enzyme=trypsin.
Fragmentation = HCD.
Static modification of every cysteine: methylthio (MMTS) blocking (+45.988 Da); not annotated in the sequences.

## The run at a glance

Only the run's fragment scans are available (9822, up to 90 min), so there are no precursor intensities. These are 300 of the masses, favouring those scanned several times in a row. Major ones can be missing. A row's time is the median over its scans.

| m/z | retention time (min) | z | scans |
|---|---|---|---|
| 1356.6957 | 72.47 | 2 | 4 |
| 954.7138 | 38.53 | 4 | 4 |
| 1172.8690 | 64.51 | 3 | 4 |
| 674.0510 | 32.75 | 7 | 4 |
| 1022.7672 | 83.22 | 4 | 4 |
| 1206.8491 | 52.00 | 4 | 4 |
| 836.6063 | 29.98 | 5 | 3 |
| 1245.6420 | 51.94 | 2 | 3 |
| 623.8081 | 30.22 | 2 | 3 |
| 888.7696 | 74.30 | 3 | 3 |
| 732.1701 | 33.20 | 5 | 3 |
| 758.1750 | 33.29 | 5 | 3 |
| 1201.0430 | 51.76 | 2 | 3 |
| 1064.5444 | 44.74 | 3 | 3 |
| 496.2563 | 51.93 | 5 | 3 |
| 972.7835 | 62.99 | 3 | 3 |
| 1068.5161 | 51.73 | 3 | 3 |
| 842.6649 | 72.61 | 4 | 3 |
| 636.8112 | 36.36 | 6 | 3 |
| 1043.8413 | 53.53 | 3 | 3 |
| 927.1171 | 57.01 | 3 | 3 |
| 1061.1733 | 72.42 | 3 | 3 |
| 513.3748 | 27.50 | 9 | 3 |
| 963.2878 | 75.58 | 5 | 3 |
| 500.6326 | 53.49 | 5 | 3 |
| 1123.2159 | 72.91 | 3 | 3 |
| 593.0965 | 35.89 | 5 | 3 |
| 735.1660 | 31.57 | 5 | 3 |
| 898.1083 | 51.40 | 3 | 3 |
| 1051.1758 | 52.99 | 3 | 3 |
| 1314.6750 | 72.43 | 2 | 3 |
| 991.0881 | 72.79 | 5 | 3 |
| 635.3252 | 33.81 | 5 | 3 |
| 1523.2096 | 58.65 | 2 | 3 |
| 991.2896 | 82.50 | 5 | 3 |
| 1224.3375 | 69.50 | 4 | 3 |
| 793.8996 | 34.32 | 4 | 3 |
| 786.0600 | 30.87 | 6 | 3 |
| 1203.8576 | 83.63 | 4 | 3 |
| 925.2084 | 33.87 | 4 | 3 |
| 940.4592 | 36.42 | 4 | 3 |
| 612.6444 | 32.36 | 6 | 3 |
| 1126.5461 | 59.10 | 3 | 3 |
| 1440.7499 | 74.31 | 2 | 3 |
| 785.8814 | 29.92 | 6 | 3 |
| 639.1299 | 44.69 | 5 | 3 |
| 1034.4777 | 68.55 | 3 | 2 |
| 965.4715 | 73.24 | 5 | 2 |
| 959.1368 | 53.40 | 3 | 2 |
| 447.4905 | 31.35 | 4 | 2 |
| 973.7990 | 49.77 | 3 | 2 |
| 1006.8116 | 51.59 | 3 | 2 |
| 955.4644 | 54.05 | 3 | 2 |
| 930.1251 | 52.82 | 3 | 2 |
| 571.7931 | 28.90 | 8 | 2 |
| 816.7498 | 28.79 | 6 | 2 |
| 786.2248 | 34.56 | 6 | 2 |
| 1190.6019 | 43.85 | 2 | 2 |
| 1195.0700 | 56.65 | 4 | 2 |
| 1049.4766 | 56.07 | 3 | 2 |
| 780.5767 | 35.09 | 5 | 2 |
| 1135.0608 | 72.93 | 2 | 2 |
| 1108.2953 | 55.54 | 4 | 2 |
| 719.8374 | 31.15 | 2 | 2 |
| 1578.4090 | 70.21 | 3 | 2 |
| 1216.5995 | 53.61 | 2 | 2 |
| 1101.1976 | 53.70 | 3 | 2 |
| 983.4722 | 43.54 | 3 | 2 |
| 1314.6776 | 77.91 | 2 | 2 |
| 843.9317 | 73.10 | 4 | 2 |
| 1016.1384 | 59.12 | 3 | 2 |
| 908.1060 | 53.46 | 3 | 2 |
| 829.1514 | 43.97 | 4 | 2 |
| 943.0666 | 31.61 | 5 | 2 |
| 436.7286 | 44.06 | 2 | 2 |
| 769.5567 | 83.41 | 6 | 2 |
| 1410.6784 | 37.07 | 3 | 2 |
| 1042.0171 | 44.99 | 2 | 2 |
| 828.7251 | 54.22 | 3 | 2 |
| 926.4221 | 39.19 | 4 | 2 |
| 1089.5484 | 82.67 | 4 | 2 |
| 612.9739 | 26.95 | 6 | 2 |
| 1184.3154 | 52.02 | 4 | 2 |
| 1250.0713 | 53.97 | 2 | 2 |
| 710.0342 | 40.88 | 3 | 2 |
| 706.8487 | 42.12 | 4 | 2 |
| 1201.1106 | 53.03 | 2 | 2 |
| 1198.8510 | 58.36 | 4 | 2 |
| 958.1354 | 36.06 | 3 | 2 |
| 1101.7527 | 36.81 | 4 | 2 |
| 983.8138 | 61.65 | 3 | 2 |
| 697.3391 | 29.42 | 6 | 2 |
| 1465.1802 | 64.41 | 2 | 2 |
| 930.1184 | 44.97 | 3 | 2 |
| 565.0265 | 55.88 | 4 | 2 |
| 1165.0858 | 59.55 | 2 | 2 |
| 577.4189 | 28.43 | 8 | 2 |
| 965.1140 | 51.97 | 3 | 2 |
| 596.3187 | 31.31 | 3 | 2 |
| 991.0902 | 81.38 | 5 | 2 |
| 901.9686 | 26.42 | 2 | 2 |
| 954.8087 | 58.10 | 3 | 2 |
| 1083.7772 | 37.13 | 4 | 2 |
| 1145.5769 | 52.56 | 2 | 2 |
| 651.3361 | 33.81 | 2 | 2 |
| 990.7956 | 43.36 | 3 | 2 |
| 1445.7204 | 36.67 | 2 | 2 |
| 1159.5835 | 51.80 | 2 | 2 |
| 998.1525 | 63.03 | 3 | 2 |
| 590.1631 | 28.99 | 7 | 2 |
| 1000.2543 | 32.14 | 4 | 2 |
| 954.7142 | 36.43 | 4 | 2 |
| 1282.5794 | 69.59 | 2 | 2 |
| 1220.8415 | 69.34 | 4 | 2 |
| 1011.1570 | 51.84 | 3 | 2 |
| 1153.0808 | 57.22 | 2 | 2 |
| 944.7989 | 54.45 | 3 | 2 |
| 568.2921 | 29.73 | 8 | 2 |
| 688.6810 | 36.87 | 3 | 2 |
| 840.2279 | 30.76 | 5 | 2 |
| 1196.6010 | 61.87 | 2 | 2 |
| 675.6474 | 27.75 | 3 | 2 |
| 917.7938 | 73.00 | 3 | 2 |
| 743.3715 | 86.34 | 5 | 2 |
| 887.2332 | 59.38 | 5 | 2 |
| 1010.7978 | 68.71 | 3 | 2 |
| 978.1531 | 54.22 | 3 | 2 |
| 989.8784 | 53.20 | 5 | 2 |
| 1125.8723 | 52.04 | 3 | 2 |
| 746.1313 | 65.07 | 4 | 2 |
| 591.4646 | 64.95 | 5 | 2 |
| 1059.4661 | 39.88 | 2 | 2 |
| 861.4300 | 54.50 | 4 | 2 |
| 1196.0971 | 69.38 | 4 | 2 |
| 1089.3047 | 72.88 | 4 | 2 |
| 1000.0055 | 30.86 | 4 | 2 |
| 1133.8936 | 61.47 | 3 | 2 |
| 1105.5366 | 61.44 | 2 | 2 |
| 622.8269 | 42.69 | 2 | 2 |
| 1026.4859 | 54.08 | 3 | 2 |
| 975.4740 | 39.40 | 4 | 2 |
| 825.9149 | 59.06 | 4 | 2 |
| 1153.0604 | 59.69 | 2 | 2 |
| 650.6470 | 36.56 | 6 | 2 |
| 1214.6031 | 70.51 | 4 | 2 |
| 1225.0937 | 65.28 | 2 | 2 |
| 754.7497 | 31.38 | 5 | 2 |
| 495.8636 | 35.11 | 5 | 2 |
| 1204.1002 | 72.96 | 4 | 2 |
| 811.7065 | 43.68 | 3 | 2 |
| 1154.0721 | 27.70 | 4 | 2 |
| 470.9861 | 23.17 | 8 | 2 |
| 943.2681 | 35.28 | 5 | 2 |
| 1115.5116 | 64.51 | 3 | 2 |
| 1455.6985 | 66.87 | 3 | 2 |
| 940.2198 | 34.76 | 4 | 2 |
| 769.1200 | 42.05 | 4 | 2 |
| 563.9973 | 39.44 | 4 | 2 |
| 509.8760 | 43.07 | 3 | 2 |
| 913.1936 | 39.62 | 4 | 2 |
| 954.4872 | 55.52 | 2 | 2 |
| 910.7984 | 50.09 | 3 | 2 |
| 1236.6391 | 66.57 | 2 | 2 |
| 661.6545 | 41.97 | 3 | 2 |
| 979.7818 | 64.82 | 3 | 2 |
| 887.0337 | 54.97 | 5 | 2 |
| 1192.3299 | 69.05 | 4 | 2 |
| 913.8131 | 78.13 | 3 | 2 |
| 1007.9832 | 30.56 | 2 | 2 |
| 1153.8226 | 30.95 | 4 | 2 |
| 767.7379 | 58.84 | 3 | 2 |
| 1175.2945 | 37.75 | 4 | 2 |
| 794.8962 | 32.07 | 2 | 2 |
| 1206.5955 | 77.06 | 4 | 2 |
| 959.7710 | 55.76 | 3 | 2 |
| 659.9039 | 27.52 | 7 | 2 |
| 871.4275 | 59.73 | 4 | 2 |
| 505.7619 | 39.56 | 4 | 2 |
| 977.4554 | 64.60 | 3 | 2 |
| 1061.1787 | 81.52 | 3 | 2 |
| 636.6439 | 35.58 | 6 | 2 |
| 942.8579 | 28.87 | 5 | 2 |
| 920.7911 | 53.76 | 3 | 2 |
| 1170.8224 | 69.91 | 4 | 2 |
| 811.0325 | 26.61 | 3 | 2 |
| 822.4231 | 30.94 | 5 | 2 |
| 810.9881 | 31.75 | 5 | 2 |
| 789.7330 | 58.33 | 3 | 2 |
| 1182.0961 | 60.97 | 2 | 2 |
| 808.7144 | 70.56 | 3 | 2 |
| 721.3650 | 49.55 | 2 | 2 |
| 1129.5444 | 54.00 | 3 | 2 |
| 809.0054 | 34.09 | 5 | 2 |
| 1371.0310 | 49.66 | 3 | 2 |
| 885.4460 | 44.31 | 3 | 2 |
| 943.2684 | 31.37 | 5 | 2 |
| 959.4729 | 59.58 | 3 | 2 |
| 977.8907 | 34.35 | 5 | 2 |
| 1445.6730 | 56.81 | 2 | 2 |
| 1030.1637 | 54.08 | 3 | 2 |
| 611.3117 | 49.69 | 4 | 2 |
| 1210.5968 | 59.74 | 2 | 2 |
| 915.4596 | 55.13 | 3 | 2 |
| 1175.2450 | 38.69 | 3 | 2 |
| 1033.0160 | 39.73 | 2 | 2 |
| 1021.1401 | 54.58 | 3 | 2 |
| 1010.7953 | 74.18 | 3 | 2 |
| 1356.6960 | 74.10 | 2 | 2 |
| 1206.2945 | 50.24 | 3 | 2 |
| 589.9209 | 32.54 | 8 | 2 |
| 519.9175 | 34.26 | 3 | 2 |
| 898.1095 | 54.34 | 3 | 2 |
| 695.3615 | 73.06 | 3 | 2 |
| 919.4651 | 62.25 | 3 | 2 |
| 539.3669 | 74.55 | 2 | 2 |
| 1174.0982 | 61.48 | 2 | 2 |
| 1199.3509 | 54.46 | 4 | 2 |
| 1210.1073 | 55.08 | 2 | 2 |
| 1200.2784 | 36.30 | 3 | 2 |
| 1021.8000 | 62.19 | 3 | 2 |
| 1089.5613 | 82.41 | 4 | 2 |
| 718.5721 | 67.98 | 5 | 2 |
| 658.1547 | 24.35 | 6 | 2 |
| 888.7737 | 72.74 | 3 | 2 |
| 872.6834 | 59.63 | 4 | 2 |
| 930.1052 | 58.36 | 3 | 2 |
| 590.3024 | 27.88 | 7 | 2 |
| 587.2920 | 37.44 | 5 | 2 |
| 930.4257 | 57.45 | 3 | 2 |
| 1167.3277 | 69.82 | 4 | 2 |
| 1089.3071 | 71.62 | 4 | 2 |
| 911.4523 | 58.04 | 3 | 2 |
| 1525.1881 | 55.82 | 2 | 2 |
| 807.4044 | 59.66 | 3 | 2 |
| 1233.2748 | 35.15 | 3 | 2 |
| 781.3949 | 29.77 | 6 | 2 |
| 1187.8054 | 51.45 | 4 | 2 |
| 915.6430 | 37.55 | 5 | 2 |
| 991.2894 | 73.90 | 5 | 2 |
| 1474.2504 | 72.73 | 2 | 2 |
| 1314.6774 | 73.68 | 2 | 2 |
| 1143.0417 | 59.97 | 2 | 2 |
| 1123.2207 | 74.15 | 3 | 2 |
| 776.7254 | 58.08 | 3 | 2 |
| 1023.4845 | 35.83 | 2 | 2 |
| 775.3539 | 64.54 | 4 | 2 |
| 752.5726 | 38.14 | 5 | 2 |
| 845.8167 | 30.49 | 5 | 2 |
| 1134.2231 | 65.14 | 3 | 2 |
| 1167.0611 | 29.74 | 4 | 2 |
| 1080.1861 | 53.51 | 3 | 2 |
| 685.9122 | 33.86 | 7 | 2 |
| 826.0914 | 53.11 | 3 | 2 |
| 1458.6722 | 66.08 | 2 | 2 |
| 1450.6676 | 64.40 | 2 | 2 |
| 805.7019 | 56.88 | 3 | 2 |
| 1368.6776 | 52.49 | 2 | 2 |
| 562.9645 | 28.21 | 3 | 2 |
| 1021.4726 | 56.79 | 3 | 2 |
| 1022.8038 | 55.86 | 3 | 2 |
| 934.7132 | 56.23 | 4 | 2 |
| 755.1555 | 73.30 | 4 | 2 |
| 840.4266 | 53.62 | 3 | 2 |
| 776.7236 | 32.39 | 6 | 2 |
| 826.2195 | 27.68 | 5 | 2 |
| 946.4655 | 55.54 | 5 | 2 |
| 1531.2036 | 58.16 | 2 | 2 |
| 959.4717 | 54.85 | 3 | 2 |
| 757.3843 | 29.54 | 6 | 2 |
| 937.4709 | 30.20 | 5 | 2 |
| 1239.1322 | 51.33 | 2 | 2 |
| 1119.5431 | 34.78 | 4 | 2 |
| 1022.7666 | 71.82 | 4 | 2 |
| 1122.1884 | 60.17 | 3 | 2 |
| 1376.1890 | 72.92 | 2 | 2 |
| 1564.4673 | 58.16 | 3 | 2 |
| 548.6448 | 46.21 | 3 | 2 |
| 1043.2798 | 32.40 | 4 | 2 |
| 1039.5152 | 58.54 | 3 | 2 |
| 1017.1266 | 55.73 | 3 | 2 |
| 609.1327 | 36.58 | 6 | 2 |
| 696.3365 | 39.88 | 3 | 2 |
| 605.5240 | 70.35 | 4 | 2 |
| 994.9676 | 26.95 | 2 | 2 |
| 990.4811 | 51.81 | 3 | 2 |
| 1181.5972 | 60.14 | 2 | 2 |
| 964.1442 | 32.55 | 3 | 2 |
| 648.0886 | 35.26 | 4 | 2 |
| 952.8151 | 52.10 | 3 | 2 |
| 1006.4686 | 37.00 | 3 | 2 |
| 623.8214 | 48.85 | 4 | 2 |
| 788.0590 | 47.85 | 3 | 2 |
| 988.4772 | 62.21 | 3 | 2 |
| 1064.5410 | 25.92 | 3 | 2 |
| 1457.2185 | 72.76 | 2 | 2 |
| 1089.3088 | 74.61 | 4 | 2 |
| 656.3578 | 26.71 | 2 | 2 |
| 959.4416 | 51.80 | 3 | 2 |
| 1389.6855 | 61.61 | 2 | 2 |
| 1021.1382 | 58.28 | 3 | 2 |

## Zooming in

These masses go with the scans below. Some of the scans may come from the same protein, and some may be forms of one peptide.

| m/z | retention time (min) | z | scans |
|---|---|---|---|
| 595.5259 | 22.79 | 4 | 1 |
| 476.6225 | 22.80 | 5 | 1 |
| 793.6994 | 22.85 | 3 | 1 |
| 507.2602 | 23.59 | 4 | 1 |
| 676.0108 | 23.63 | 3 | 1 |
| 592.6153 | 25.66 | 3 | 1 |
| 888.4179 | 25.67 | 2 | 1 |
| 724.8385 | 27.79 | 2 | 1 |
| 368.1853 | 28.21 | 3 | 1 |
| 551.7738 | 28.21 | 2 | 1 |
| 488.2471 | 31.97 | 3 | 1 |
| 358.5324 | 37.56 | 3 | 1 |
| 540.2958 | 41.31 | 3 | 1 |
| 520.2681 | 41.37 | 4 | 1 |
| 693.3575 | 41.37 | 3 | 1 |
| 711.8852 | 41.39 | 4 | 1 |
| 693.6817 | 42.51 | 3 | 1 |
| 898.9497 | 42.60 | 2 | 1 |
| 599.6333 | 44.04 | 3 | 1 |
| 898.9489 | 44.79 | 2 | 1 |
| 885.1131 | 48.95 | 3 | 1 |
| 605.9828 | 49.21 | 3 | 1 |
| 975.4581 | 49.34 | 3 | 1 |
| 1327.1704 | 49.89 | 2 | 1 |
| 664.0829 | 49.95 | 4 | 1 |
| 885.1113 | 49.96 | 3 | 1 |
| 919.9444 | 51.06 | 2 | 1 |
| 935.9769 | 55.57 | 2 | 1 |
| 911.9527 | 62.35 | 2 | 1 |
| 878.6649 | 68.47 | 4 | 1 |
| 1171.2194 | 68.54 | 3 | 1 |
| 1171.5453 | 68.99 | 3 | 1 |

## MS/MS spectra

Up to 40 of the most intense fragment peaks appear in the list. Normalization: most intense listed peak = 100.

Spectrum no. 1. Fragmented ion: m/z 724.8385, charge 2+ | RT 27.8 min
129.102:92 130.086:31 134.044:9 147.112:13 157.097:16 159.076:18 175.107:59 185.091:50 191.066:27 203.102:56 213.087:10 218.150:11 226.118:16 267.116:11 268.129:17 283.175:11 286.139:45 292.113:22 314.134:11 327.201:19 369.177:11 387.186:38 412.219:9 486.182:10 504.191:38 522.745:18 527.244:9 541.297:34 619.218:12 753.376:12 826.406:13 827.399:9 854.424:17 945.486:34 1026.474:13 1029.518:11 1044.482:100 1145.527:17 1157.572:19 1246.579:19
Peak identities: y1 (134.044); y2 (191.066); y3 (292.113); y5 (504.191); y6 (619.218); y10 (1044.482); y10(2+) (522.745); y11 (1145.527); y12 (1246.579); b2 (203.102); b9 (945.486); b11 (1157.572); y5-H2O (486.182); y10-H2O (1026.474); b2-H2O (185.091); b3-H2O (286.139); b4-H2O (387.186); a2 (175.107); int TG (159.076); int DP (213.087); int PDT (314.134); int PTK (327.201); int PTKVD (541.297)
What it could be:
* TTTTPTKVDPDTGD 0.99

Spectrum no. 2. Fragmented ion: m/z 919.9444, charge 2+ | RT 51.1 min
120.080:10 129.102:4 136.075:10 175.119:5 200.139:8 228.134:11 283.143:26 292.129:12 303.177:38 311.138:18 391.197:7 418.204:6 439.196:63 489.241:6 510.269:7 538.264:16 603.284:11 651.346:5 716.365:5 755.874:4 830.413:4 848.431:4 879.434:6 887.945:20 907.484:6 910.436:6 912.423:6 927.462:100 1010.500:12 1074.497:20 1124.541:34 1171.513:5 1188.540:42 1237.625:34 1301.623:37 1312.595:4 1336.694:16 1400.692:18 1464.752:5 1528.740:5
Peak identities: y1 (175.119); y2 (303.177); y3 (418.204); y4 (489.241); y5 (603.284); y6 (716.365); y7 (830.413); y8 (927.462); y9 (1074.497); y10 (1188.540); y11 (1301.623); y12 (1400.692); y13 (1528.740); b2 (311.138); b3 (439.196); b4 (538.264); b5 (651.346); b7 (912.423); y8-NH3 (910.436); y9-CH4SO (1010.500); y10-CH4SO (1124.541); y10-NH3 (1171.513); y11-CH4SO (1237.625); y12-CH4SO (1336.694); y13-CH4SO (1464.752); y13-H2O(2+) (755.874); b7-CH4SO (848.431); a2 (283.143); a4 (510.269); precursor-CH4SO(2+) (887.945); int QV-CO (200.139); int QV (228.134); int YQ (292.129); int YQV (391.197); F immonium (120.080); Y immonium (136.075)
What it could be:
* FYQVLNM(+15.99)PNLNADQR 0.99

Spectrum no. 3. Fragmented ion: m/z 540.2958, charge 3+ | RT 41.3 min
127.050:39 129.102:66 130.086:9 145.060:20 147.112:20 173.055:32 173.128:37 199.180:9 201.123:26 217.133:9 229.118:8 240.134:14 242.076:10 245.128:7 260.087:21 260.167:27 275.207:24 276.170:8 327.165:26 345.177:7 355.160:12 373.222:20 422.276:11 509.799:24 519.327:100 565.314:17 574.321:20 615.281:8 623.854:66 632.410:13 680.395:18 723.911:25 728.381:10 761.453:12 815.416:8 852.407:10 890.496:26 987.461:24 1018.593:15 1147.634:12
Peak identities: y1 (147.112); y2 (275.207); y3 (422.276); y4 (519.327); y4(2+) (260.167); y5 (632.410); y6 (761.453); y7 (890.496); y8 (1018.593); y8(2+) (509.799); y9 (1147.634); y9(2+) (574.321); y10(2+) (623.854); y11(2+) (680.395); y12(2+) (723.911); b2 (173.055); b3 (260.087); b9 (987.461); y1-H2O (129.102); y1-NH3 (130.086); y9-H2O(2+) (565.314); b3-H2O (242.076); b4-H2O (355.160); a2 (145.060); int SI-CO (173.128); int SI (201.123); int PF-CO (217.133); int VE (229.118); int PF (245.128); int FK (276.170); int PFK (373.222)
What it could be:
* GDSIVEKEEIPFKK 0.99

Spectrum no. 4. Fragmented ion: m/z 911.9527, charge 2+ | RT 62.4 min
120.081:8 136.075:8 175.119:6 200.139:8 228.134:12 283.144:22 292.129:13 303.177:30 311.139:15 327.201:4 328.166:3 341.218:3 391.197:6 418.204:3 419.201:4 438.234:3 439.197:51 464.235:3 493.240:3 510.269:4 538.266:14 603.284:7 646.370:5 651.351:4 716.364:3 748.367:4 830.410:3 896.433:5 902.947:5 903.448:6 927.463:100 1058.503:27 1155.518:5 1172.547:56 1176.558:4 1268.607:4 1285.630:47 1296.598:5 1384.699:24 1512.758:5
Against scan 2, the neutral mass is about 15.98 Da lighter. Recurring here: scan 2's b5, y1, y2, y3, y5, y6, y7 and y8. Moved by the same mass: scan 2's b7 to 896.433, y9 to 1058.503, y10 to 1172.547, y11 to 1285.630, y12 to 1384.699.
Peak identities: y1 (175.119); y2 (303.177); y3 (418.204); y5 (603.284); y6 (716.364); y7 (830.410); y8 (927.463); y8(2+) (464.235); y9 (1058.503); y10 (1172.547); y11 (1285.630); y12 (1384.699); y13 (1512.758); b2 (311.139); b3 (439.197); b4 (538.266); b5 (651.351); b7 (896.433); y10-NH3 (1155.518); y11-NH3 (1268.607); b6-NH3 (748.367); a2 (283.144); a4 (510.269); precursor-H2O(2+) (902.947); int QV-CO (200.139); int QV (228.134); int YQ (292.129); int VLN (327.201); int QVL (341.218); int YQV (391.197); F immonium (120.081); Y immonium (136.075); precursor-H2O(2+) isotope (903.448)
What it could be:
* FYQVLNMPNLNADQR 0.99

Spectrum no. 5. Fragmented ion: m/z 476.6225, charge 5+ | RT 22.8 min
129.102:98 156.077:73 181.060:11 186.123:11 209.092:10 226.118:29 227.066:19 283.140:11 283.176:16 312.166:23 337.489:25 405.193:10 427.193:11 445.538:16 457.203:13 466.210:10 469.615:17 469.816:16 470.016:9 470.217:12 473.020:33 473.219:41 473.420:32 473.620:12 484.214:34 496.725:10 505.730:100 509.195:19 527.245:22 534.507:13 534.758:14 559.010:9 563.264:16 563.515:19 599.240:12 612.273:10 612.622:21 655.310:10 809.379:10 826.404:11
Peak identities: y1 (156.077); y3 (312.166); y4 (427.193); y5 (484.214); y6 (599.240); y9(2+) (457.203); y10(2+) (505.730); y10(3+) (337.489); y13(2+) (655.310); y18(3+) (612.622); b8 (826.404); y10-H2O(2+) (496.725); b2-H2O (227.066); b8-NH3 (809.379); b8-NH3(2+) (405.193); b12-H2O(2+) (612.273); precursor-H2O(5+) (473.020); precursor-NH3(5+) (473.219); int GK (186.123); int KPG (283.176); int PGKED (527.245); precursor-NH3(5+) isotope (473.420); precursor-NH3(5+) 2nd isotope (473.620)
What it could be:
* EDGNKPGKEDGNKPGKEDGN(+0.98)GVH 0.90

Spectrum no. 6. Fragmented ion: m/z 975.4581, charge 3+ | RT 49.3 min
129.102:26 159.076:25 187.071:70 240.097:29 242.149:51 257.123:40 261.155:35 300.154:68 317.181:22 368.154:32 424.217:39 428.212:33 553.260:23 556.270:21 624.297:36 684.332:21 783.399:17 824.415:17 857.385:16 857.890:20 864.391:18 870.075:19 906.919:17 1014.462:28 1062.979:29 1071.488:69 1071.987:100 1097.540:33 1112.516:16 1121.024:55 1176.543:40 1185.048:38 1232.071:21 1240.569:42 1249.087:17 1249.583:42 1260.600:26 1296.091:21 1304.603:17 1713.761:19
Peak identities: y2 (261.155); y3 (424.217); y4 (553.260); y5 (624.297); y7 (824.415); y10 (1097.540); y11 (1260.600); y15 (1713.761); y15(2+) (857.385); y16(2+) (906.919); y18(2+) (1014.462); y19(2+) (1071.488); y20(2+) (1121.024); y21(2+) (1185.048); y22(2+) (1249.087); b2 (187.071); b3 (300.154); b4 (428.212); b5 (556.270); b6 (684.332); b7 (783.399); y1-H2O (129.102); y19-NH3(2+) (1062.979); y21-NH3(2+) (1176.543); y22-NH3(2+) (1240.569); y23-NH3(2+) (1304.603); a2 (159.076); int LQ (242.149); int QQ (257.123); y15(2+) isotope (857.890); y19(2+) isotope (1071.987); y22(2+) isotope (1249.583)
What it could be:
* DALQQQVNSQVDNSHYTTASIAEYNK 0.99

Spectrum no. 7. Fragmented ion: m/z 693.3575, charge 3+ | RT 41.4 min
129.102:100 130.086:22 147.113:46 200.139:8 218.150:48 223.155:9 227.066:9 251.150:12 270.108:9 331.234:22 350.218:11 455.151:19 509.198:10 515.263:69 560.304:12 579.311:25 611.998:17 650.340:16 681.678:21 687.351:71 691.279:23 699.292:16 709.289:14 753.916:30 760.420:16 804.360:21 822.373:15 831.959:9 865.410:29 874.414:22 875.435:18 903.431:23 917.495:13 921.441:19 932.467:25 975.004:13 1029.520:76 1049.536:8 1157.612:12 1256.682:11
Peak identities: y1 (147.113); y2 (218.150); y3 (331.234); y5 (560.304); y7 (760.420); y9 (932.467); y10 (1029.520); y10(2+) (515.263); y11 (1157.612); y11(2+) (579.311); y12 (1256.682); y16(2+) (831.959); y18(2+) (917.495); y18(3+) (611.998); y19(2+) (975.004); y19(3+) (650.340); b8 (822.373); b9 (921.441); b10 (1049.536); b17(2+) (874.414); y1-H2O (129.102); y1-NH3 (130.086); y2-H2O (200.139); b2-H2O (227.066); b5-H2O (455.151); b8-H2O (804.360); b9-H2O (903.431); b17-H2O(2+) (865.410); precursor-H2O(3+) (687.351); int IH-CO (223.155); int IH (251.150); int PGD (270.108); int IHV (350.218)
What it could be:
* EDGNGIHVVKPGDTVNDIAK 0.99

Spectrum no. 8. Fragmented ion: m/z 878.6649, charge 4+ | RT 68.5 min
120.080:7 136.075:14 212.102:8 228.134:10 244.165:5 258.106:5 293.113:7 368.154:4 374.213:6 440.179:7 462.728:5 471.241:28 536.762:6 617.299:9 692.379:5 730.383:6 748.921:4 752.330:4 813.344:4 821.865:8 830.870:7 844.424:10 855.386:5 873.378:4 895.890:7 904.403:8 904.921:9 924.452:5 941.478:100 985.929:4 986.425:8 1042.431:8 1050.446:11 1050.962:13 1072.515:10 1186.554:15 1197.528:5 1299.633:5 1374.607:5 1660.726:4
Peak identities: y3 (374.213); y5 (617.299); y6 (730.383); y7 (844.424); y8 (941.478); y8(2+) (471.241); y9 (1072.515); y9(2+) (536.762); y10 (1186.554); y11 (1299.633); b3 (258.106); b12 (1374.607); b15 (1660.726); b15(2+) (830.870); b16(2+) (904.403); b17(2+) (985.929); b18(2+) (1050.446); y8-NH3 (924.452); y8-NH3(2+) (462.728); b4-H2O (368.154); b15-H2O(2+) (821.865); b16-NH3(2+) (895.890); int PN (212.102); int LN (228.134); int YE (293.113); int FYE (440.179); F immonium (120.080); Y immonium (136.075); b17(2+) isotope (986.425)
What it could be:
* ADAQQNNFNKDQQSAFYEILNMPNLNEAQR 0.90

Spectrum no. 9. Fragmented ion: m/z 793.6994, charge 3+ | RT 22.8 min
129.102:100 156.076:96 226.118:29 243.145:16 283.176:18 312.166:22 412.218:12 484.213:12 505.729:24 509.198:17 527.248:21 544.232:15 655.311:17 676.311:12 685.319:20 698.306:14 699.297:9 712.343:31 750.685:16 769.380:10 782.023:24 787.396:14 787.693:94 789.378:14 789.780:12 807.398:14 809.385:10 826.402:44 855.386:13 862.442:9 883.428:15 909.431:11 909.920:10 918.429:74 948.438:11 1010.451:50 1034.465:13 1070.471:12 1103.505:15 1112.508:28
The same neutral mass as scan 5, in a different charge state and at about the same time. The peaks in common include scan 5's b8, y1, y3, y5, y10(2+) and y13(2+).
Peak identities: y1 (156.076); y3 (312.166); y5 (484.213); y10 (1010.451); y10(2+) (505.729); y13(2+) (655.311); y18(2+) (918.429); y21(3+) (712.343); y22(3+) (750.685); b5 (544.232); b7 (698.306); b8 (826.402); b10 (1070.471); b13(2+) (685.319); b18(2+) (948.438); b20(2+) (1034.465); b22(2+) (1112.508); y18-NH3(2+) (909.920); b13-H2O(2+) (676.311); b22-H2O(2+) (1103.505); precursor-H2O(3+) (787.693); int NK (243.145); int KPG (283.176); int PGKE (412.218); int PGKED (527.248)
What it could be:
* EDGNKPGKEDGNKPGKEDGN(+0.98)GVH 0.90

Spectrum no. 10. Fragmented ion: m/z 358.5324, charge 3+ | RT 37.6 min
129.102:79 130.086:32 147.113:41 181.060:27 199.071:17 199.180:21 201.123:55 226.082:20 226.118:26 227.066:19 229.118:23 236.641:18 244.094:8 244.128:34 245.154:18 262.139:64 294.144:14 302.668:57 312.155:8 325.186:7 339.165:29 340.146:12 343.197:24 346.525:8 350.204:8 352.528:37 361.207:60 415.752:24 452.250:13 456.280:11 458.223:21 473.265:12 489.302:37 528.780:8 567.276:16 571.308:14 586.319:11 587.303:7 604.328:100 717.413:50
Peak identities: y1 (147.113); y2 (262.139); y3 (361.207); y4 (489.302); y4(2+) (245.154); y5 (604.328); y5(2+) (302.668); y6 (717.413); y7(2+) (415.752); y8(2+) (473.265); b2 (244.094); y1-H2O (129.102); y1-NH3 (130.086); y2-H2O (244.128); y3-H2O (343.197); y4-NH3(2+) (236.641); y5-H2O (586.319); y5-NH3 (587.303); y6-H2O(2+) (350.204); b2-H2O (226.082); b2-NH3 (227.066); b3-H2O (339.165); b3-NH3 (340.146); b4-H2O (452.250); b5-H2O (567.276); precursor-H2O(3+) (352.528); int DL-CO (201.123); int DL (229.118); int LDKV (456.280); int DKVD (458.223)
What it could be:
* QDLLDKVDK 0.99

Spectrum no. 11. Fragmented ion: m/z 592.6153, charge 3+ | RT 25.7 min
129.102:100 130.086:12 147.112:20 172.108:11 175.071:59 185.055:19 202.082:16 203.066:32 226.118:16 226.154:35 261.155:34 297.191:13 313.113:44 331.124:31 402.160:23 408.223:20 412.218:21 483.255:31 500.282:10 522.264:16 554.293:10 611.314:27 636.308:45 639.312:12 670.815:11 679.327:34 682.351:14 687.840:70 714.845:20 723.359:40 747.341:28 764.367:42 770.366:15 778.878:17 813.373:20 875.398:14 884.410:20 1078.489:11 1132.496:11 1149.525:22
Peak identities: y1 (147.112); y2 (261.155); y3 (408.223); y4 (522.264); y5 (636.308); y6 (764.367); y9 (1078.489); y10 (1149.525); y11(2+) (639.312); y12(2+) (687.840); y13(2+) (723.359); b2 (203.066); b3 (331.124); b4 (402.160); b8 (813.373); b9 (884.410); y1-H2O (129.102); y1-NH3 (130.086); y6-NH3 (747.341); y7-NH3 (875.398); y10-NH3 (1132.496); y12-NH3(2+) (679.327); y13-NH3(2+) (714.845); y14-NH3(2+) (778.878); b2-H2O (185.055); b3-H2O (313.113); a2 (175.071); int PK (226.154); int APK (297.191); int PKAD (412.218); int PKADA (483.255); int PKADAQ (611.314)
What it could be:
* DSQAPKADAQQNNFNK 0.99

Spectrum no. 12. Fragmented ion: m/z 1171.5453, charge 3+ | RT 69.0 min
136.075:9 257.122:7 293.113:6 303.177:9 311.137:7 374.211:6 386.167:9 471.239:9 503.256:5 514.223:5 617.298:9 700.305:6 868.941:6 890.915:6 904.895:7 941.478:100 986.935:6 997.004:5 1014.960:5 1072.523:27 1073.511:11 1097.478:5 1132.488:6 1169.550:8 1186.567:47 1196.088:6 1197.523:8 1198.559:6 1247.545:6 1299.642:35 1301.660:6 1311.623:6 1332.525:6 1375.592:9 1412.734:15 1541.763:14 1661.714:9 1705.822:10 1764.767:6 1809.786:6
Peak identities: y2 (303.177); y3 (374.211); y4 (503.256); y5 (617.298); y8 (941.478); y8(2+) (471.239); y9 (1072.523); y10 (1186.567); y11 (1299.642); y12 (1412.734); y13 (1541.763); b4 (386.167); b5 (514.223); b10 (1132.488); b11 (1247.545); b12 (1375.592); b15 (1661.714); b16(2+) (904.895); y10-NH3 (1169.550); int QQ (257.122); int YE (293.113); int FY (311.137); Y immonium (136.075)
What it could be:
* ADAQQNN(+0.98)FNKDQQSAFYEILNMPNLNEAQR 0.30
* ADAQQN(+0.98)NFNKDQQSAFYEILNMPNLNEAQR 0.30
* ADAQQNNFN(+0.98)KDQQSAFYEILNMPNLNEAQR 0.30
The peaks do not settle the modification site.

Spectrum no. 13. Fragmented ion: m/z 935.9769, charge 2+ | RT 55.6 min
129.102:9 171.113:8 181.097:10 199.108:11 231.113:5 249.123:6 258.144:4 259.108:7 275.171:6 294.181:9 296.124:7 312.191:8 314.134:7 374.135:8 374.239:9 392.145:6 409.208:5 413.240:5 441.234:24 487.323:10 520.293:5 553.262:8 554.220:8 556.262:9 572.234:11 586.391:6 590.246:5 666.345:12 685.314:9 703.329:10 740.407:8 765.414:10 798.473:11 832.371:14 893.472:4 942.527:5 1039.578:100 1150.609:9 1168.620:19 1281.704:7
Peak identities: y2 (275.171); y3 (374.239); y4 (487.323); y5 (586.391); y7 (798.473); y9 (942.527); y10 (1039.578); y10(2+) (520.293); y11 (1168.620); y12 (1281.704); y14(2+) (740.407); b3 (392.145); b5 (590.246); b6 (703.329); b7 (832.371); y1-H2O (129.102); y2-NH3 (258.144); y11-H2O (1150.609); b2-H2O (259.108); b3-H2O (374.135); b5-H2O (572.234); b6-H2O (685.314); a2 (249.123); int PT-CO (171.113); int PT-H2O (181.097); int PT (199.108); int PTL-H2O (294.181); int DPT-H2O (296.124); int PTL (312.191); int DPT (314.134); int PTLE (441.234); int PGSPDV (553.262)
What it could be:
* EFDPTLEPGSPDVIVQK 0.99

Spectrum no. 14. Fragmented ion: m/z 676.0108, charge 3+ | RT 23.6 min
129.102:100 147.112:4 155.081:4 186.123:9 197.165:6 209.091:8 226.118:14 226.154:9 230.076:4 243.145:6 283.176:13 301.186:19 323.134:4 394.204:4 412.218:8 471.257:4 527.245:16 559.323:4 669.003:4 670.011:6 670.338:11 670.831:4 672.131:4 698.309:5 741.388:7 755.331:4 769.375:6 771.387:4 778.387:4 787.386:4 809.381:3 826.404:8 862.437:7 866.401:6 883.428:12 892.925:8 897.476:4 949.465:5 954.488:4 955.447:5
Peak identities: y1 (147.112); y14(2+) (778.387); y16(2+) (892.925); y17(2+) (949.465); b4 (471.257); b7 (741.388); y1-H2O (129.102); y14-H2O(2+) (769.375); precursor-H2O(3+) (670.011)
What it could be:
* KLNDAQAPKEEDNNKPSK 0.90

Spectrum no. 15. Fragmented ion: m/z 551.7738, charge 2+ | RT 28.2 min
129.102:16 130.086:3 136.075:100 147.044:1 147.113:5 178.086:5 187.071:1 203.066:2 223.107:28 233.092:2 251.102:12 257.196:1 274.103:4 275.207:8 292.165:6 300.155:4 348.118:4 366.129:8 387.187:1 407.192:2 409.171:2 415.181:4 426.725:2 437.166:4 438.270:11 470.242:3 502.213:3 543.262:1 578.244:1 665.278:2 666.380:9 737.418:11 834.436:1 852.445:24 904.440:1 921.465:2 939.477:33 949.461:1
Peak identities: y1 (147.113); y2 (275.207); y3 (438.270); y5 (666.380); y6 (737.418); y7 (852.445); y7(2+) (426.725); y8 (939.477); y8(2+) (470.242); b2 (251.102); b3 (366.129); b4 (437.166); b6 (665.278); y1-H2O (129.102); y1-NH3 (130.086); y2-H2O (257.196); y7-H2O (834.436); y8-H2O (921.465); b2-H2O (233.092); b3-H2O (348.118); a2 (223.107); a4 (409.171); precursor-NH3(2+) (543.262); int DA (187.071); int SD (203.066); int SDA (274.103); int YK (292.165); int DAI (300.155); int SDAI (387.187); int DYK (407.192); int DAID (415.181); Y immonium (136.075)
What it could be:
* YSDAIDYKK 0.99

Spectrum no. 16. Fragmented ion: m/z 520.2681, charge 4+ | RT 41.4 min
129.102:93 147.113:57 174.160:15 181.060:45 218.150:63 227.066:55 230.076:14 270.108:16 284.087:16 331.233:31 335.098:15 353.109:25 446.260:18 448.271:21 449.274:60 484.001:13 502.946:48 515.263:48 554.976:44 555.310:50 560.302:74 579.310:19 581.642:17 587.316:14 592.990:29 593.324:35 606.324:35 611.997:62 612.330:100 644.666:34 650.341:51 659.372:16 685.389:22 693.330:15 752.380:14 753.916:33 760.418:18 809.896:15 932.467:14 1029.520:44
The same neutral mass as scan 7, in a different charge state and at about the same time. The peaks in common include that scan's y5, y7, y9, y10, y10(2+), y11(2+), y18(3+) and y19(3+).
Peak identities: y1 (147.113); y2 (218.150); y3 (331.233); y4 (446.260); y5 (560.302); y6 (659.372); y7 (760.418); y9 (932.467); y10 (1029.520); y10(2+) (515.263); y11(2+) (579.310); y16(3+) (554.976); y17(3+) (592.990); y18(3+) (611.997); y19(3+) (650.341); y1-H2O (129.102); b2-H2O (227.066); b3-H2O (284.087); int ND (230.076); int PGD (270.108); y16(3+) isotope (555.310); y17(3+) isotope (593.324); y18(3+) isotope (612.330)
What it could be:
* EDGNGIHVVKPGDTVNDIAK 0.99

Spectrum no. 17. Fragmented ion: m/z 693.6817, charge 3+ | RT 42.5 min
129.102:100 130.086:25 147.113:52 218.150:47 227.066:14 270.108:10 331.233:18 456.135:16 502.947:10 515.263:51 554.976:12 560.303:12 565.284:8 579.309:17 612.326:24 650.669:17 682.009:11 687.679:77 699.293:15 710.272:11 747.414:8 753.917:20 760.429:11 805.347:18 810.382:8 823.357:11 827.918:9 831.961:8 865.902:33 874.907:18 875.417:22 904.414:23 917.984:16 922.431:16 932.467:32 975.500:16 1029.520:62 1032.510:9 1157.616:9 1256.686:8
Relative to scan 7, this peptide measures about 0.97 Da heavier. Shared peaks include that scan's y5, y9, y10, y10(2+), y11, y11(2+), y12 and y16(2+). Shifted by that mass, divided by the ion's charge: scan 7's b8 to 823.357, b9 to 922.431, b17(2+) to 874.907, y18(2+) to 917.984, y18(3+) to 612.326.
Peak identities: y1 (147.113); y2 (218.150); y3 (331.233); y5 (560.303); y9 (932.467); y10 (1029.520); y10(2+) (515.263); y11 (1157.616); y11(2+) (579.309); y12 (1256.686); y16(2+) (831.961); y18(2+) (917.984); y18(3+) (612.326); y19(2+) (975.500); y19(3+) (650.669); b8 (823.357); b9 (922.431); b17(2+) (874.907); y1-H2O (129.102); y1-NH3 (130.086); b2-H2O (227.066); b5-H2O (456.135); b8-H2O (805.347); b9-H2O (904.414); b10-H2O (1032.510); b11-H2O(2+) (565.284); b17-H2O(2+) (865.902); precursor-H2O(3+) (687.679); int PGD (270.108)
What it could be:
* EDGN(+0.98)GIHVVKPGDTVNDIAK 0.95

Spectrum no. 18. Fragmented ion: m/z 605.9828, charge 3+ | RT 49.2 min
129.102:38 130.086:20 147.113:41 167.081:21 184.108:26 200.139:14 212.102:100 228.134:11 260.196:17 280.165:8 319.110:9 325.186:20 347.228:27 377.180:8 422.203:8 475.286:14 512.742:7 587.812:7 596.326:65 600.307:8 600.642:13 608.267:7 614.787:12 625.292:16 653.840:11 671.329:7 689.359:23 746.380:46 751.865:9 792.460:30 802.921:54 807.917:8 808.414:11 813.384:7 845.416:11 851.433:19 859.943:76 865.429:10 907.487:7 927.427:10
Peak identities: y1 (147.113); y2 (260.196); y3 (347.228); y4 (475.286); y7 (792.460); y8 (907.487); y10(2+) (596.326); y11(2+) (653.840); y12(2+) (689.359); y13(2+) (746.380); y14(2+) (802.921); y15(2+) (859.943); b2 (212.102); b3 (325.186); b6 (625.292); b9(2+) (512.742); b11(2+) (614.787); b12(2+) (671.329); y1-H2O (129.102); y1-NH3 (130.086); y10-NH3(2+) (587.812); y15-NH3(2+) (851.433); b4-NH3 (422.203); b6-NH3 (608.267); a2 (184.108); precursor-NH3(3+) (600.307); int NL-CO (200.139); int NL (228.134); precursor-NH3(3+) isotope (600.642)
What it could be:
* PNLNADQRN(+0.98)GFIQSLK 0.99

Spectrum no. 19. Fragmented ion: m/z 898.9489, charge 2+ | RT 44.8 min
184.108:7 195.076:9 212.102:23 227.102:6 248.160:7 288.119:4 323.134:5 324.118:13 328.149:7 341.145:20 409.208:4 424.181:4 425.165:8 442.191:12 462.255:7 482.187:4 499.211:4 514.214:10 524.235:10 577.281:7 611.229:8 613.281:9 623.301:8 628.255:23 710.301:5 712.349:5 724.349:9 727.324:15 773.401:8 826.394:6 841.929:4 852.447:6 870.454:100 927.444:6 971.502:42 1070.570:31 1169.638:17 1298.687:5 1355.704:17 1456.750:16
Peak identities: y2 (248.160); y4 (462.255); y5 (577.281); y7 (773.401); y8 (870.454); y9 (971.502); y10 (1070.570); y11 (1169.638); y12 (1298.687); y13 (1355.704); y14 (1456.750); y16(2+) (841.929); b2 (212.102); b3 (341.145); b4 (442.191); b5 (499.211); b6 (628.255); b7 (727.324); b8 (826.394); b9 (927.444); y8-H2O (852.447); b2-NH3 (195.076); b3-H2O (323.134); b3-NH3 (324.118); b4-H2O (424.181); b4-NH3 (425.165); b5-NH3 (482.187); b6-NH3 (611.229); b7-NH3 (710.301); a2 (184.108); int PE (227.102); int ETG (288.119); int PET (328.149); int PPVD (409.208); int PETGE (514.214); int PPVDD (524.235); int PETGEV (613.281); int PPVDDV (623.301)
What it could be:
* NPETGEVVTPPVDDVTK 0.99

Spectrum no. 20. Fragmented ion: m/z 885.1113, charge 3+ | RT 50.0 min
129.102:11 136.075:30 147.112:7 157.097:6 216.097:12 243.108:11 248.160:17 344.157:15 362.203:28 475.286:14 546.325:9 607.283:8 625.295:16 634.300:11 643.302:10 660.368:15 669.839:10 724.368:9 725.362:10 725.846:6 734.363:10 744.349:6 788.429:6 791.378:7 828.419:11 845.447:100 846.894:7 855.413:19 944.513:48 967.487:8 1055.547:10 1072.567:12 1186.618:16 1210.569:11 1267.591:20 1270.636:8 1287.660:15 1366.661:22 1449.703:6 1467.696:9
Peak identities: y1 (147.112); y2 (248.160); y3 (362.203); y4 (475.286); y5 (546.325); y6 (660.368); y7 (788.429); y8 (845.447); y9 (944.513); y10 (1072.567); y11 (1186.618); y12 (1287.660); b2 (157.097); b6 (625.295); b7 (724.368); b9 (967.487); b12 (1210.569); b13 (1267.591); b13(2+) (634.300); b14 (1366.661); b15 (1467.696); b15(2+) (734.363); b16(2+) (791.378); b17(2+) (855.413); y8-NH3 (828.419); y10-NH3 (1055.547); y12-NH3 (1270.636); b6-H2O (607.283); b15-H2O (1449.703); b15-H2O(2+) (725.362); b15-NH3(2+) (725.846); b17-NH3(2+) (846.894); a2 (129.102); int TN (216.097); int NQ (243.108); int TNQ (344.157); Y immonium (136.075)
What it could be:
* VGYGTFVKN(+0.98)GADGVTNQVGQNALNTK 0.95

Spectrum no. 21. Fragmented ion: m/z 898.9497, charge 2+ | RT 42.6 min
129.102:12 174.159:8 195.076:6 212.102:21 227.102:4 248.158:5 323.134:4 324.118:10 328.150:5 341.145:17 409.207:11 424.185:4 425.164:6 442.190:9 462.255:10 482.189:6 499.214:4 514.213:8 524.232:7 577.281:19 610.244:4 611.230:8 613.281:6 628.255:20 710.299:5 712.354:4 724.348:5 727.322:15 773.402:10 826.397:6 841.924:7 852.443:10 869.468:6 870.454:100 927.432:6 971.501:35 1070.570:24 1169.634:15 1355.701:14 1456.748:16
The same precursor as scan 19, but 2 min earlier. The peaks in common include scan 19's y7, y8, y9, y10, y11, y13, y14 and y16(2+).
Peak identities: y2 (248.158); y4 (462.255); y5 (577.281); y7 (773.402); y8 (870.454); y9 (971.501); y10 (1070.570); y11 (1169.634); y13 (1355.701); y14 (1456.748); y16(2+) (841.924); b2 (212.102); b3 (341.145); b4 (442.190); b5 (499.214); b6 (628.255); b7 (727.322); b8 (826.397); b9 (927.432); y1-H2O (129.102); y8-H2O (852.443); b2-NH3 (195.076); b3-H2O (323.134); b3-NH3 (324.118); b4-H2O (424.185); b4-NH3 (425.164); b5-NH3 (482.189); b6-H2O (610.244); b6-NH3 (611.230); b7-NH3 (710.299); int PE (227.102); int PET (328.150); int PPVD (409.207); int PETGE (514.213); int PPVDD (524.232); int PETGEV (613.281)
What it could be:
* NPETGEVVTPPVDDVTK 0.99

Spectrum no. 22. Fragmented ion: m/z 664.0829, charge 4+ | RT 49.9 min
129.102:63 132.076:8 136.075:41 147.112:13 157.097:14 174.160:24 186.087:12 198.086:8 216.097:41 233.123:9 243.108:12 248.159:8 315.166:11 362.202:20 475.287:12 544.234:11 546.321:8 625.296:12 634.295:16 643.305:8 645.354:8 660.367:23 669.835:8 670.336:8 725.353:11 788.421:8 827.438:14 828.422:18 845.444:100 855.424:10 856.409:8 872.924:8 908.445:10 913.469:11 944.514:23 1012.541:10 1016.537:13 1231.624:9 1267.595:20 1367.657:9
Same neutral mass as scan 20, in a different charge state and at about the same time. Recurring here: that scan's y2, y3, y4, y5, y6, y7, y8 and y9.
Peak identities: y1 (147.112); y2 (248.159); y3 (362.202); y4 (475.287); y5 (546.321); y6 (660.367); y7 (788.421); y8 (845.444); y9 (944.514); b2 (157.097); b6 (625.296); b13 (1267.595); b13(2+) (634.295); y8-H2O (827.438); y8-NH3 (828.422); b15-H2O(2+) (725.353); a2 (129.102); int GQ (186.087); int TN-H2O (198.086); int TN (216.097); int NQ (243.108); int VTN (315.166); Y immonium (136.075)
What it could be:
* VGYGTFVKN(+0.98)GADGVTNQVGQNALNTK 0.75

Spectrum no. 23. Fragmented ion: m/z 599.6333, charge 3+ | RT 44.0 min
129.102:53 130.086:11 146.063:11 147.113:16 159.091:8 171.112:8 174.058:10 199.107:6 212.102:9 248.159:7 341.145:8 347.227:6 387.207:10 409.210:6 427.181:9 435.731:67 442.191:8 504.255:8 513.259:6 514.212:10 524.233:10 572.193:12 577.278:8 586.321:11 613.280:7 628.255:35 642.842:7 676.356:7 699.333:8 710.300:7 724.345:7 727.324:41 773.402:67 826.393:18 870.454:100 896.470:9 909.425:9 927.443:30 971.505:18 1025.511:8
Same neutral mass as scan 19, at another charge. Recurring here: that scan's b7, b8, b9, y2, y5, y7, y8 and y9.
Peak identities: y1 (147.113); y2 (248.159); y3 (347.227); y5 (577.278); y6 (676.356); y7 (773.402); y7(2+) (387.207); y8 (870.454); y8(2+) (435.731); y9 (971.505); b2 (212.102); b3 (341.145); b4 (442.191); b6 (628.255); b7 (727.324); b8 (826.393); b9 (927.443); y1-H2O (129.102); y1-NH3 (130.086); b7-NH3 (710.300); b9-H2O (909.425); a7 (699.333); int TP-CO (171.112); int TP (199.107); int PPVD (409.210); int PVDD (427.181); int PETGE (514.212); int PPVDD (524.233); int PETGEV (613.280)
What it could be:
* NPETGEVVTPPVDDVTK 0.99

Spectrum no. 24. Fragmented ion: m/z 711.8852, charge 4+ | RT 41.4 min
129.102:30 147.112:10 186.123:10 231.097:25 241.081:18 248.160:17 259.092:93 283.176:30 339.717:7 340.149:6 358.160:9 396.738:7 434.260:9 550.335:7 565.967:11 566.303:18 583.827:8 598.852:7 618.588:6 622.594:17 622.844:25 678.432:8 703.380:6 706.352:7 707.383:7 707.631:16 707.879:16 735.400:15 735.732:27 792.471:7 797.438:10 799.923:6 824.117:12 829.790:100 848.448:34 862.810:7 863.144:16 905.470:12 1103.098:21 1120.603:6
Peak identities: y1 (147.112); y2 (248.160); y4 (434.260); y11(2+) (598.852); y14(2+) (735.400); y15(2+) (799.923); y16(2+) (848.448); y16(3+) (565.967); y17(2+) (905.470); y20(3+) (703.380); y21(2+) (1103.098); y21(3+) (735.732); y23(3+) (797.438); y24(3+) (829.790); y24(4+) (622.594); y25(3+) (862.810); b2 (259.092); b3 (358.160); y1-H2O (129.102); b2-H2O (241.081); b3-H2O (340.149); a2 (231.097); precursor-H2O(4+) (707.383); precursor-NH3(4+) (707.631); int GK (186.123); int PGK (283.176); int PGKPGI (550.335); y16(3+) isotope (566.303); y24(4+) isotope (622.844); precursor-NH3(4+) isotope (707.879); y25(3+) isotope (863.144)
What it could be:
* EEVPGKPGIKNPETGDVVRPPVDSVTK 0.99

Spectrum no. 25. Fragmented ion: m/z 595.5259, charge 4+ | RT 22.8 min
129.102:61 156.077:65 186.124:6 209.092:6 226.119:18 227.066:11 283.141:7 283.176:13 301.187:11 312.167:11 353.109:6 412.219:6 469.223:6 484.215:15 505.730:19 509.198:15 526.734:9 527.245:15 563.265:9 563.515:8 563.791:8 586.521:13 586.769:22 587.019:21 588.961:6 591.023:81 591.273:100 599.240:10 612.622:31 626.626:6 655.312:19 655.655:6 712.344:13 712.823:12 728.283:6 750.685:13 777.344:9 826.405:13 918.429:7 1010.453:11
Same neutral mass as scan 5, in a different charge state and at about the same time. Recurring here: that scan's b8, y1, y3, y5, y6, y10(2+), y13(2+) and y18(3+).
Peak identities: y1 (156.077); y3 (312.167); y5 (484.215); y6 (599.240); y7 (728.283); y10 (1010.453); y10(2+) (505.730); y13(2+) (655.312); y14(2+) (712.823); y15(2+) (777.344); y18(2+) (918.429); y18(3+) (612.622); y21(3+) (712.344); y22(3+) (750.685); y22(4+) (563.265); b8 (826.405); b2-H2O (227.066); b9-H2O(2+) (469.223); b10-H2O(2+) (526.734); precursor-H2O(4+) (591.023); precursor-NH3(4+) (591.273); int GK (186.124); int KPG (283.176); int PGKE (412.219); int PGKED (527.245); y22(4+) isotope (563.515)
What it could be:
* EDGNKPGKEDGNKPGKEDGN(+0.98)GVH 0.95

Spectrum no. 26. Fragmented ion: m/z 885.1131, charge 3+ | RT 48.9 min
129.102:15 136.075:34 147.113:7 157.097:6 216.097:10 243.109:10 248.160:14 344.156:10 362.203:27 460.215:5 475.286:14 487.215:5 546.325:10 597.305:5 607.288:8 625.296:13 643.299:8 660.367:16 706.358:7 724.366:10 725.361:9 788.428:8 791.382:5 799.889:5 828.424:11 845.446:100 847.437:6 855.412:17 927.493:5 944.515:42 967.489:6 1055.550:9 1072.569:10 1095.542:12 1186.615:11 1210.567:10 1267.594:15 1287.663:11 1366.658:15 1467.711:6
The same precursor as scan 20. Recurring here: that scan's y5, y6, y7, y8, y9, y10, y11 and y12.
Peak identities: y1 (147.113); y2 (248.160); y3 (362.203); y4 (475.286); y5 (546.325); y6 (660.367); y7 (788.428); y8 (845.446); y9 (944.515); y10 (1072.569); y11 (1186.615); y12 (1287.663); b2 (157.097); b6 (625.296); b7 (724.366); b9 (967.489); b11 (1095.542); b12 (1210.567); b13 (1267.594); b14 (1366.658); b15 (1467.711); b16(2+) (791.382); b17(2+) (855.412); y8-NH3 (828.424); y9-NH3 (927.493); y10-NH3 (1055.550); b5-H2O (460.215); b6-H2O (607.288); b7-H2O (706.358); a2 (129.102); a6 (597.305); int TN (216.097); int NQ (243.109); int TNQ (344.156); Y immonium (136.075)
What it could be:
* VGYGTFVKN(+0.98)GADGVTNQVGQNALNTK 0.98

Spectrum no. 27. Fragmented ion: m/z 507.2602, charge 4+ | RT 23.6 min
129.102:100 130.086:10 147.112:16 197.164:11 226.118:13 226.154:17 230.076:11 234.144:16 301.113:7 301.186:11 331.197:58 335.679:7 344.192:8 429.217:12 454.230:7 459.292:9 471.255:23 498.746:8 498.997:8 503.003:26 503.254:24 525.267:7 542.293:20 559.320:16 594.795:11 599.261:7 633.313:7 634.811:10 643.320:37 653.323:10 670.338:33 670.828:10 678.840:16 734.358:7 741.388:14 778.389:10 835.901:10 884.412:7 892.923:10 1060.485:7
The same neutral mass as scan 14, at another charge and at about the same time. Shared peaks include that scan's b4, b7, y1, y14(2+) and y16(2+).
Peak identities: y1 (147.112); y2 (234.144); y3 (331.197); y4 (459.292); y6(2+) (344.192); y9 (1060.485); y10(2+) (594.795); y11(2+) (643.320); y11(3+) (429.217); y12(2+) (678.840); y14(2+) (778.389); y15(2+) (835.901); y16(2+) (892.923); y17(3+) (633.313); b4 (471.255); b5 (542.293); b6(2+) (335.679); b7 (741.388); y1-H2O (129.102); y1-NH3 (130.086); y11-NH3(2+) (634.811); y13-NH3(2+) (734.358); y16-NH3(2+) (884.412); b4-NH3 (454.230); b5-NH3 (525.267); b6-NH3 (653.323); precursor-NH3(4+) (503.003); int PK (226.154); int ND (230.076); int NDA (301.113); precursor-NH3(4+) isotope (503.254)
What it could be:
* KLNDAQAPKEEDNNKPSK 0.99

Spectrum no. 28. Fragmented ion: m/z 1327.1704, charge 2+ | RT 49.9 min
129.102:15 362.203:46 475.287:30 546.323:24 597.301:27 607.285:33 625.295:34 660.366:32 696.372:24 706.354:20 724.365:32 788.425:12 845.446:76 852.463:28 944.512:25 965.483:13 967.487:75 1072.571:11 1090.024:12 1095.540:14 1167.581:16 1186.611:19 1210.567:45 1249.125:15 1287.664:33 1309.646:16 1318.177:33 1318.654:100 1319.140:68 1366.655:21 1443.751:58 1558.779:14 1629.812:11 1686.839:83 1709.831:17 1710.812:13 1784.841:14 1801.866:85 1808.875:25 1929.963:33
The same neutral mass as scan 26, in a different charge state. Shared peaks include scan 26's y5, y6, y7, y8, y9, y10, y11 and y12.
Peak identities: y3 (362.203); y4 (475.287); y5 (546.323); y6 (660.366); y7 (788.425); y8 (845.446); y9 (944.512); y10 (1072.571); y11 (1186.611); y12 (1287.664); y14 (1443.751); y15 (1558.779); y16 (1629.812); y17 (1686.839); y18 (1801.866); y19 (1929.963); y19(2+) (965.483); y23(2+) (1167.581); y24(2+) (1249.125); b6 (625.295); b7 (724.365); b8 (852.463); b9 (967.487); b11 (1095.540); b12 (1210.567); b14 (1366.655); b18 (1808.875); b22(2+) (1090.024); y18-NH3 (1784.841); b6-H2O (607.285); b7-H2O (706.354); a2 (129.102); a6 (597.301); a7 (696.372); precursor-NH3(2+) (1318.654)
What it could be:
* VGYGTFVKN(+0.98)GADGVTNQVGQNALNTK 0.98

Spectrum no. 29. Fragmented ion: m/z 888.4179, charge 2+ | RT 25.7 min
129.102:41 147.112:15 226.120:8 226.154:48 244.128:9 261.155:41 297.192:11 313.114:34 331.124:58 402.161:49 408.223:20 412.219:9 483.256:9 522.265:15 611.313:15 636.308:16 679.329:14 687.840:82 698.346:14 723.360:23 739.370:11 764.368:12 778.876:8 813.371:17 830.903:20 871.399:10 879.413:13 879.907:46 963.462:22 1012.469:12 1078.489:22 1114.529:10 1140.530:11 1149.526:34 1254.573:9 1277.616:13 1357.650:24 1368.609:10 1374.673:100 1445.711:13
The same neutral mass as scan 11, at another charge and at about the same time. The peaks in common include that scan's y3, y4, y5, y6, y9, y10, y12(2+) and y13(2+).
Peak identities: y1 (147.112); y2 (261.155); y3 (408.223); y4 (522.265); y5 (636.308); y6 (764.368); y8 (963.462); y9 (1078.489); y10 (1149.526); y11 (1277.616); y12 (1374.673); y12(2+) (687.840); y13 (1445.711); y13(2+) (723.360); y15(2+) (830.903); b3 (331.124); b4 (402.161); b7 (698.346); b8 (813.371); b10 (1012.469); b11 (1140.530); b12 (1254.573); b13 (1368.609); y1-H2O (129.102); y2-NH3 (244.128); y12-NH3 (1357.650); y12-NH3(2+) (679.329); y14-NH3(2+) (778.876); b3-H2O (313.114); precursor-H2O(2+) (879.413); precursor-NH3(2+) (879.907); int PK (226.154); int APK (297.192); int PKAD (412.219); int PKADA (483.256); int PKADAQ (611.313)
What it could be:
* DSQAPKADAQQNNFNK 0.99

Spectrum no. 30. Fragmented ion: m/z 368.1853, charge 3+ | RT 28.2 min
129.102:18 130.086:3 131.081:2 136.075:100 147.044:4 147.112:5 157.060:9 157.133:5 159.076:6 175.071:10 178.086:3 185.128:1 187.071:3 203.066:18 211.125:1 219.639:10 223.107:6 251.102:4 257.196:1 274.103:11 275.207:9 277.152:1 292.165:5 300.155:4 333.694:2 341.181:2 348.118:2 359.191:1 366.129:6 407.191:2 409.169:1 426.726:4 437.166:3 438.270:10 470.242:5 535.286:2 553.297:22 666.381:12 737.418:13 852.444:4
Same neutral mass as scan 15, at another charge and at about the same time. The peaks in common include that scan's y1, y2, y3, y5, y6, y7, y7(2+) and y8(2+).
Peak identities: y1 (147.112); y2 (275.207); y3 (438.270); y3(2+) (219.639); y4 (553.297); y4(2+) (277.152); y5 (666.381); y5(2+) (333.694); y6 (737.418); y7 (852.444); y7(2+) (426.726); y8(2+) (470.242); b2 (251.102); b3 (366.129); b4 (437.166); y1-H2O (129.102); y1-NH3 (130.086); y2-H2O (257.196); y3-NH3(2+) (211.125); y4-H2O (535.286); b3-H2O (348.118); a2 (223.107); a4 (409.169); int AI-CO (157.133); int DA-CO (159.076); int SD-CO (175.071); int AI (185.128); int DA (187.071); int SD (203.066); int SDA (274.103); int YK (292.165); int DAI (300.155); int DYK (407.191); Y immonium (136.075)
What it could be:
* YSDAIDYKK 0.99

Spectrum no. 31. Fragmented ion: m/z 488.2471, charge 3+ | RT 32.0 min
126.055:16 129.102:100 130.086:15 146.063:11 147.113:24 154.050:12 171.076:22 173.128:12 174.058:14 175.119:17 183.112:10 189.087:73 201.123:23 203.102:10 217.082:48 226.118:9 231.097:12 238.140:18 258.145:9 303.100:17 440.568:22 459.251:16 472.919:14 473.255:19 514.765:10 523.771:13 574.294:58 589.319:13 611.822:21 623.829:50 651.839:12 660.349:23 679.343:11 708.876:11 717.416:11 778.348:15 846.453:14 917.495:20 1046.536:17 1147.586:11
Peak identities: y1 (147.113); y5 (589.319); y6 (717.416); y7 (846.453); y8 (917.495); y8(2+) (459.251); y9 (1046.536); y9(2+) (523.771); y10 (1147.586); y10(2+) (574.294); y11(2+) (623.829); b2 (217.082); y1-H2O (129.102); y1-NH3 (130.086); y2-H2O (258.145); y9-H2O(2+) (514.765); y12-H2O(2+) (679.343); a2 (189.087); int VT-CO (173.128); int VT-H2O (183.112); int VT (201.123); int TE-CO (203.102); int TE (231.097)
What it could be:
* SEVTEAEKAEIEK 0.99

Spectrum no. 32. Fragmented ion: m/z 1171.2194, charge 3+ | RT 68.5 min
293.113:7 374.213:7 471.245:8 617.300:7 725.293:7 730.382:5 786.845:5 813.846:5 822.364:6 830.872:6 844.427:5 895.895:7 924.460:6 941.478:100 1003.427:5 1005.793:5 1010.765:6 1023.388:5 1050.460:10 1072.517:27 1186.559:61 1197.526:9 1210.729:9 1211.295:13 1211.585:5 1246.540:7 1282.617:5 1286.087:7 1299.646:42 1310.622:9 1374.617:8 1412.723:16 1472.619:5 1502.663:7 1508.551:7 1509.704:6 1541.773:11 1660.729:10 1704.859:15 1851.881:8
The same neutral mass as scan 8, in a different charge state and at about the same time. The peaks in common include scan 8's y5, y6, y7, y8, y8(2+), y9, y10 and y11.
Peak identities: y3 (374.213); y5 (617.300); y6 (730.382); y7 (844.427); y8 (941.478); y8(2+) (471.245); y9 (1072.517); y10 (1186.559); y11 (1299.646); y12 (1412.723); y13 (1541.773); y14 (1704.859); y15 (1851.881); b9 (1003.427); b11 (1246.540); b12 (1374.617); b13 (1502.663); b15 (1660.729); b15(2+) (830.872); b18(2+) (1050.460); b22(2+) (1286.087); y8-NH3 (924.460); y11-NH3 (1282.617); b7-NH3 (725.293); b14-NH3(2+) (786.845); b15-NH3(2+) (822.364); b16-NH3(2+) (895.895); int YE (293.113)
What it could be:
* ADAQQNNFNKDQQSAFYEILNMPNLNEAQR 0.99

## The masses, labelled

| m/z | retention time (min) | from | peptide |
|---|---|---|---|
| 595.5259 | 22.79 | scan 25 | EDGNKPGKEDGNKPGKEDGN(+0.98)GVH |
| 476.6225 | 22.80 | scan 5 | EDGNKPGKEDGNKPGKEDGN(+0.98)GVH |
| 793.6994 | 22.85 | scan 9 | EDGNKPGKEDGNKPGKEDGN(+0.98)GVH |
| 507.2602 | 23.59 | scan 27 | KLNDAQAPKEEDNNKPSK |
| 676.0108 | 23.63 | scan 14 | KLNDAQAPKEEDNNKPSK |
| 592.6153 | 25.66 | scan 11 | DSQAPKADAQQNNFNK |
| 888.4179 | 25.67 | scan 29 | DSQAPKADAQQNNFNK |
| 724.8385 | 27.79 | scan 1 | TTTTPTKVDPDTGD |
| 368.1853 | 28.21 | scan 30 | YSDAIDYKK |
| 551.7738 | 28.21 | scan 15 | YSDAIDYKK |
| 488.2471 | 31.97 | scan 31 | SEVTEAEKAEIEK |
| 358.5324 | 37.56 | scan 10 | QDLLDKVDK |
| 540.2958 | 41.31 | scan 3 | GDSIVEKEEIPFKK |
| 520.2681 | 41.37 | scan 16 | EDGNGIHVVKPGDTVNDIAK |
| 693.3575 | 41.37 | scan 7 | EDGNGIHVVKPGDTVNDIAK |
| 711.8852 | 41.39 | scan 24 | EEVPGKPGIKNPETGDVVRPPVDSVTK |
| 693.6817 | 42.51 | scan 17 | EDGN(+0.98)GIHVVKPGDTVNDIAK |
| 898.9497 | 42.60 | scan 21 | NPETGEVVTPPVDDVTK |
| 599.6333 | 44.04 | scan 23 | NPETGEVVTPPVDDVTK |
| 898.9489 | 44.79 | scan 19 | NPETGEVVTPPVDDVTK |
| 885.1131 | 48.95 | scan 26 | VGYGTFVKN(+0.98)GADGVTNQVGQNALNTK |
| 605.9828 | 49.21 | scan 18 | PNLNADQRN(+0.98)GFIQSLK |
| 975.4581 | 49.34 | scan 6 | DALQQQVNSQVDNSHYTTASIAEYNK |
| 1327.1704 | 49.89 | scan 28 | VGYGTFVKN(+0.98)GADGVTNQVGQNALNTK |
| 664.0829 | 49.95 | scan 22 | VGYGTFVKN(+0.98)GADGVTNQVGQNALNTK (uncertain) |
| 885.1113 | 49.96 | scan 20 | VGYGTFVKN(+0.98)GADGVTNQVGQNALNTK |
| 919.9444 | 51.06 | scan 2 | FYQVLNM(+15.99)PNLNADQR |
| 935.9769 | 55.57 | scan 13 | EFDPTLEPGSPDVIVQK |
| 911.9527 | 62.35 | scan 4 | FYQVLNMPNLNADQR |
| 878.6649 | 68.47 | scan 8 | ADAQQNNFNKDQQSAFYEILNMPNLNEAQR |
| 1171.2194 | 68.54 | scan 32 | ADAQQNNFNKDQQSAFYEILNMPNLNEAQR |
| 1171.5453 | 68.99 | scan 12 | ADAQQNN(+0.98)FNKDQQSAFYEILNMPNLNEAQR (site uncertain) |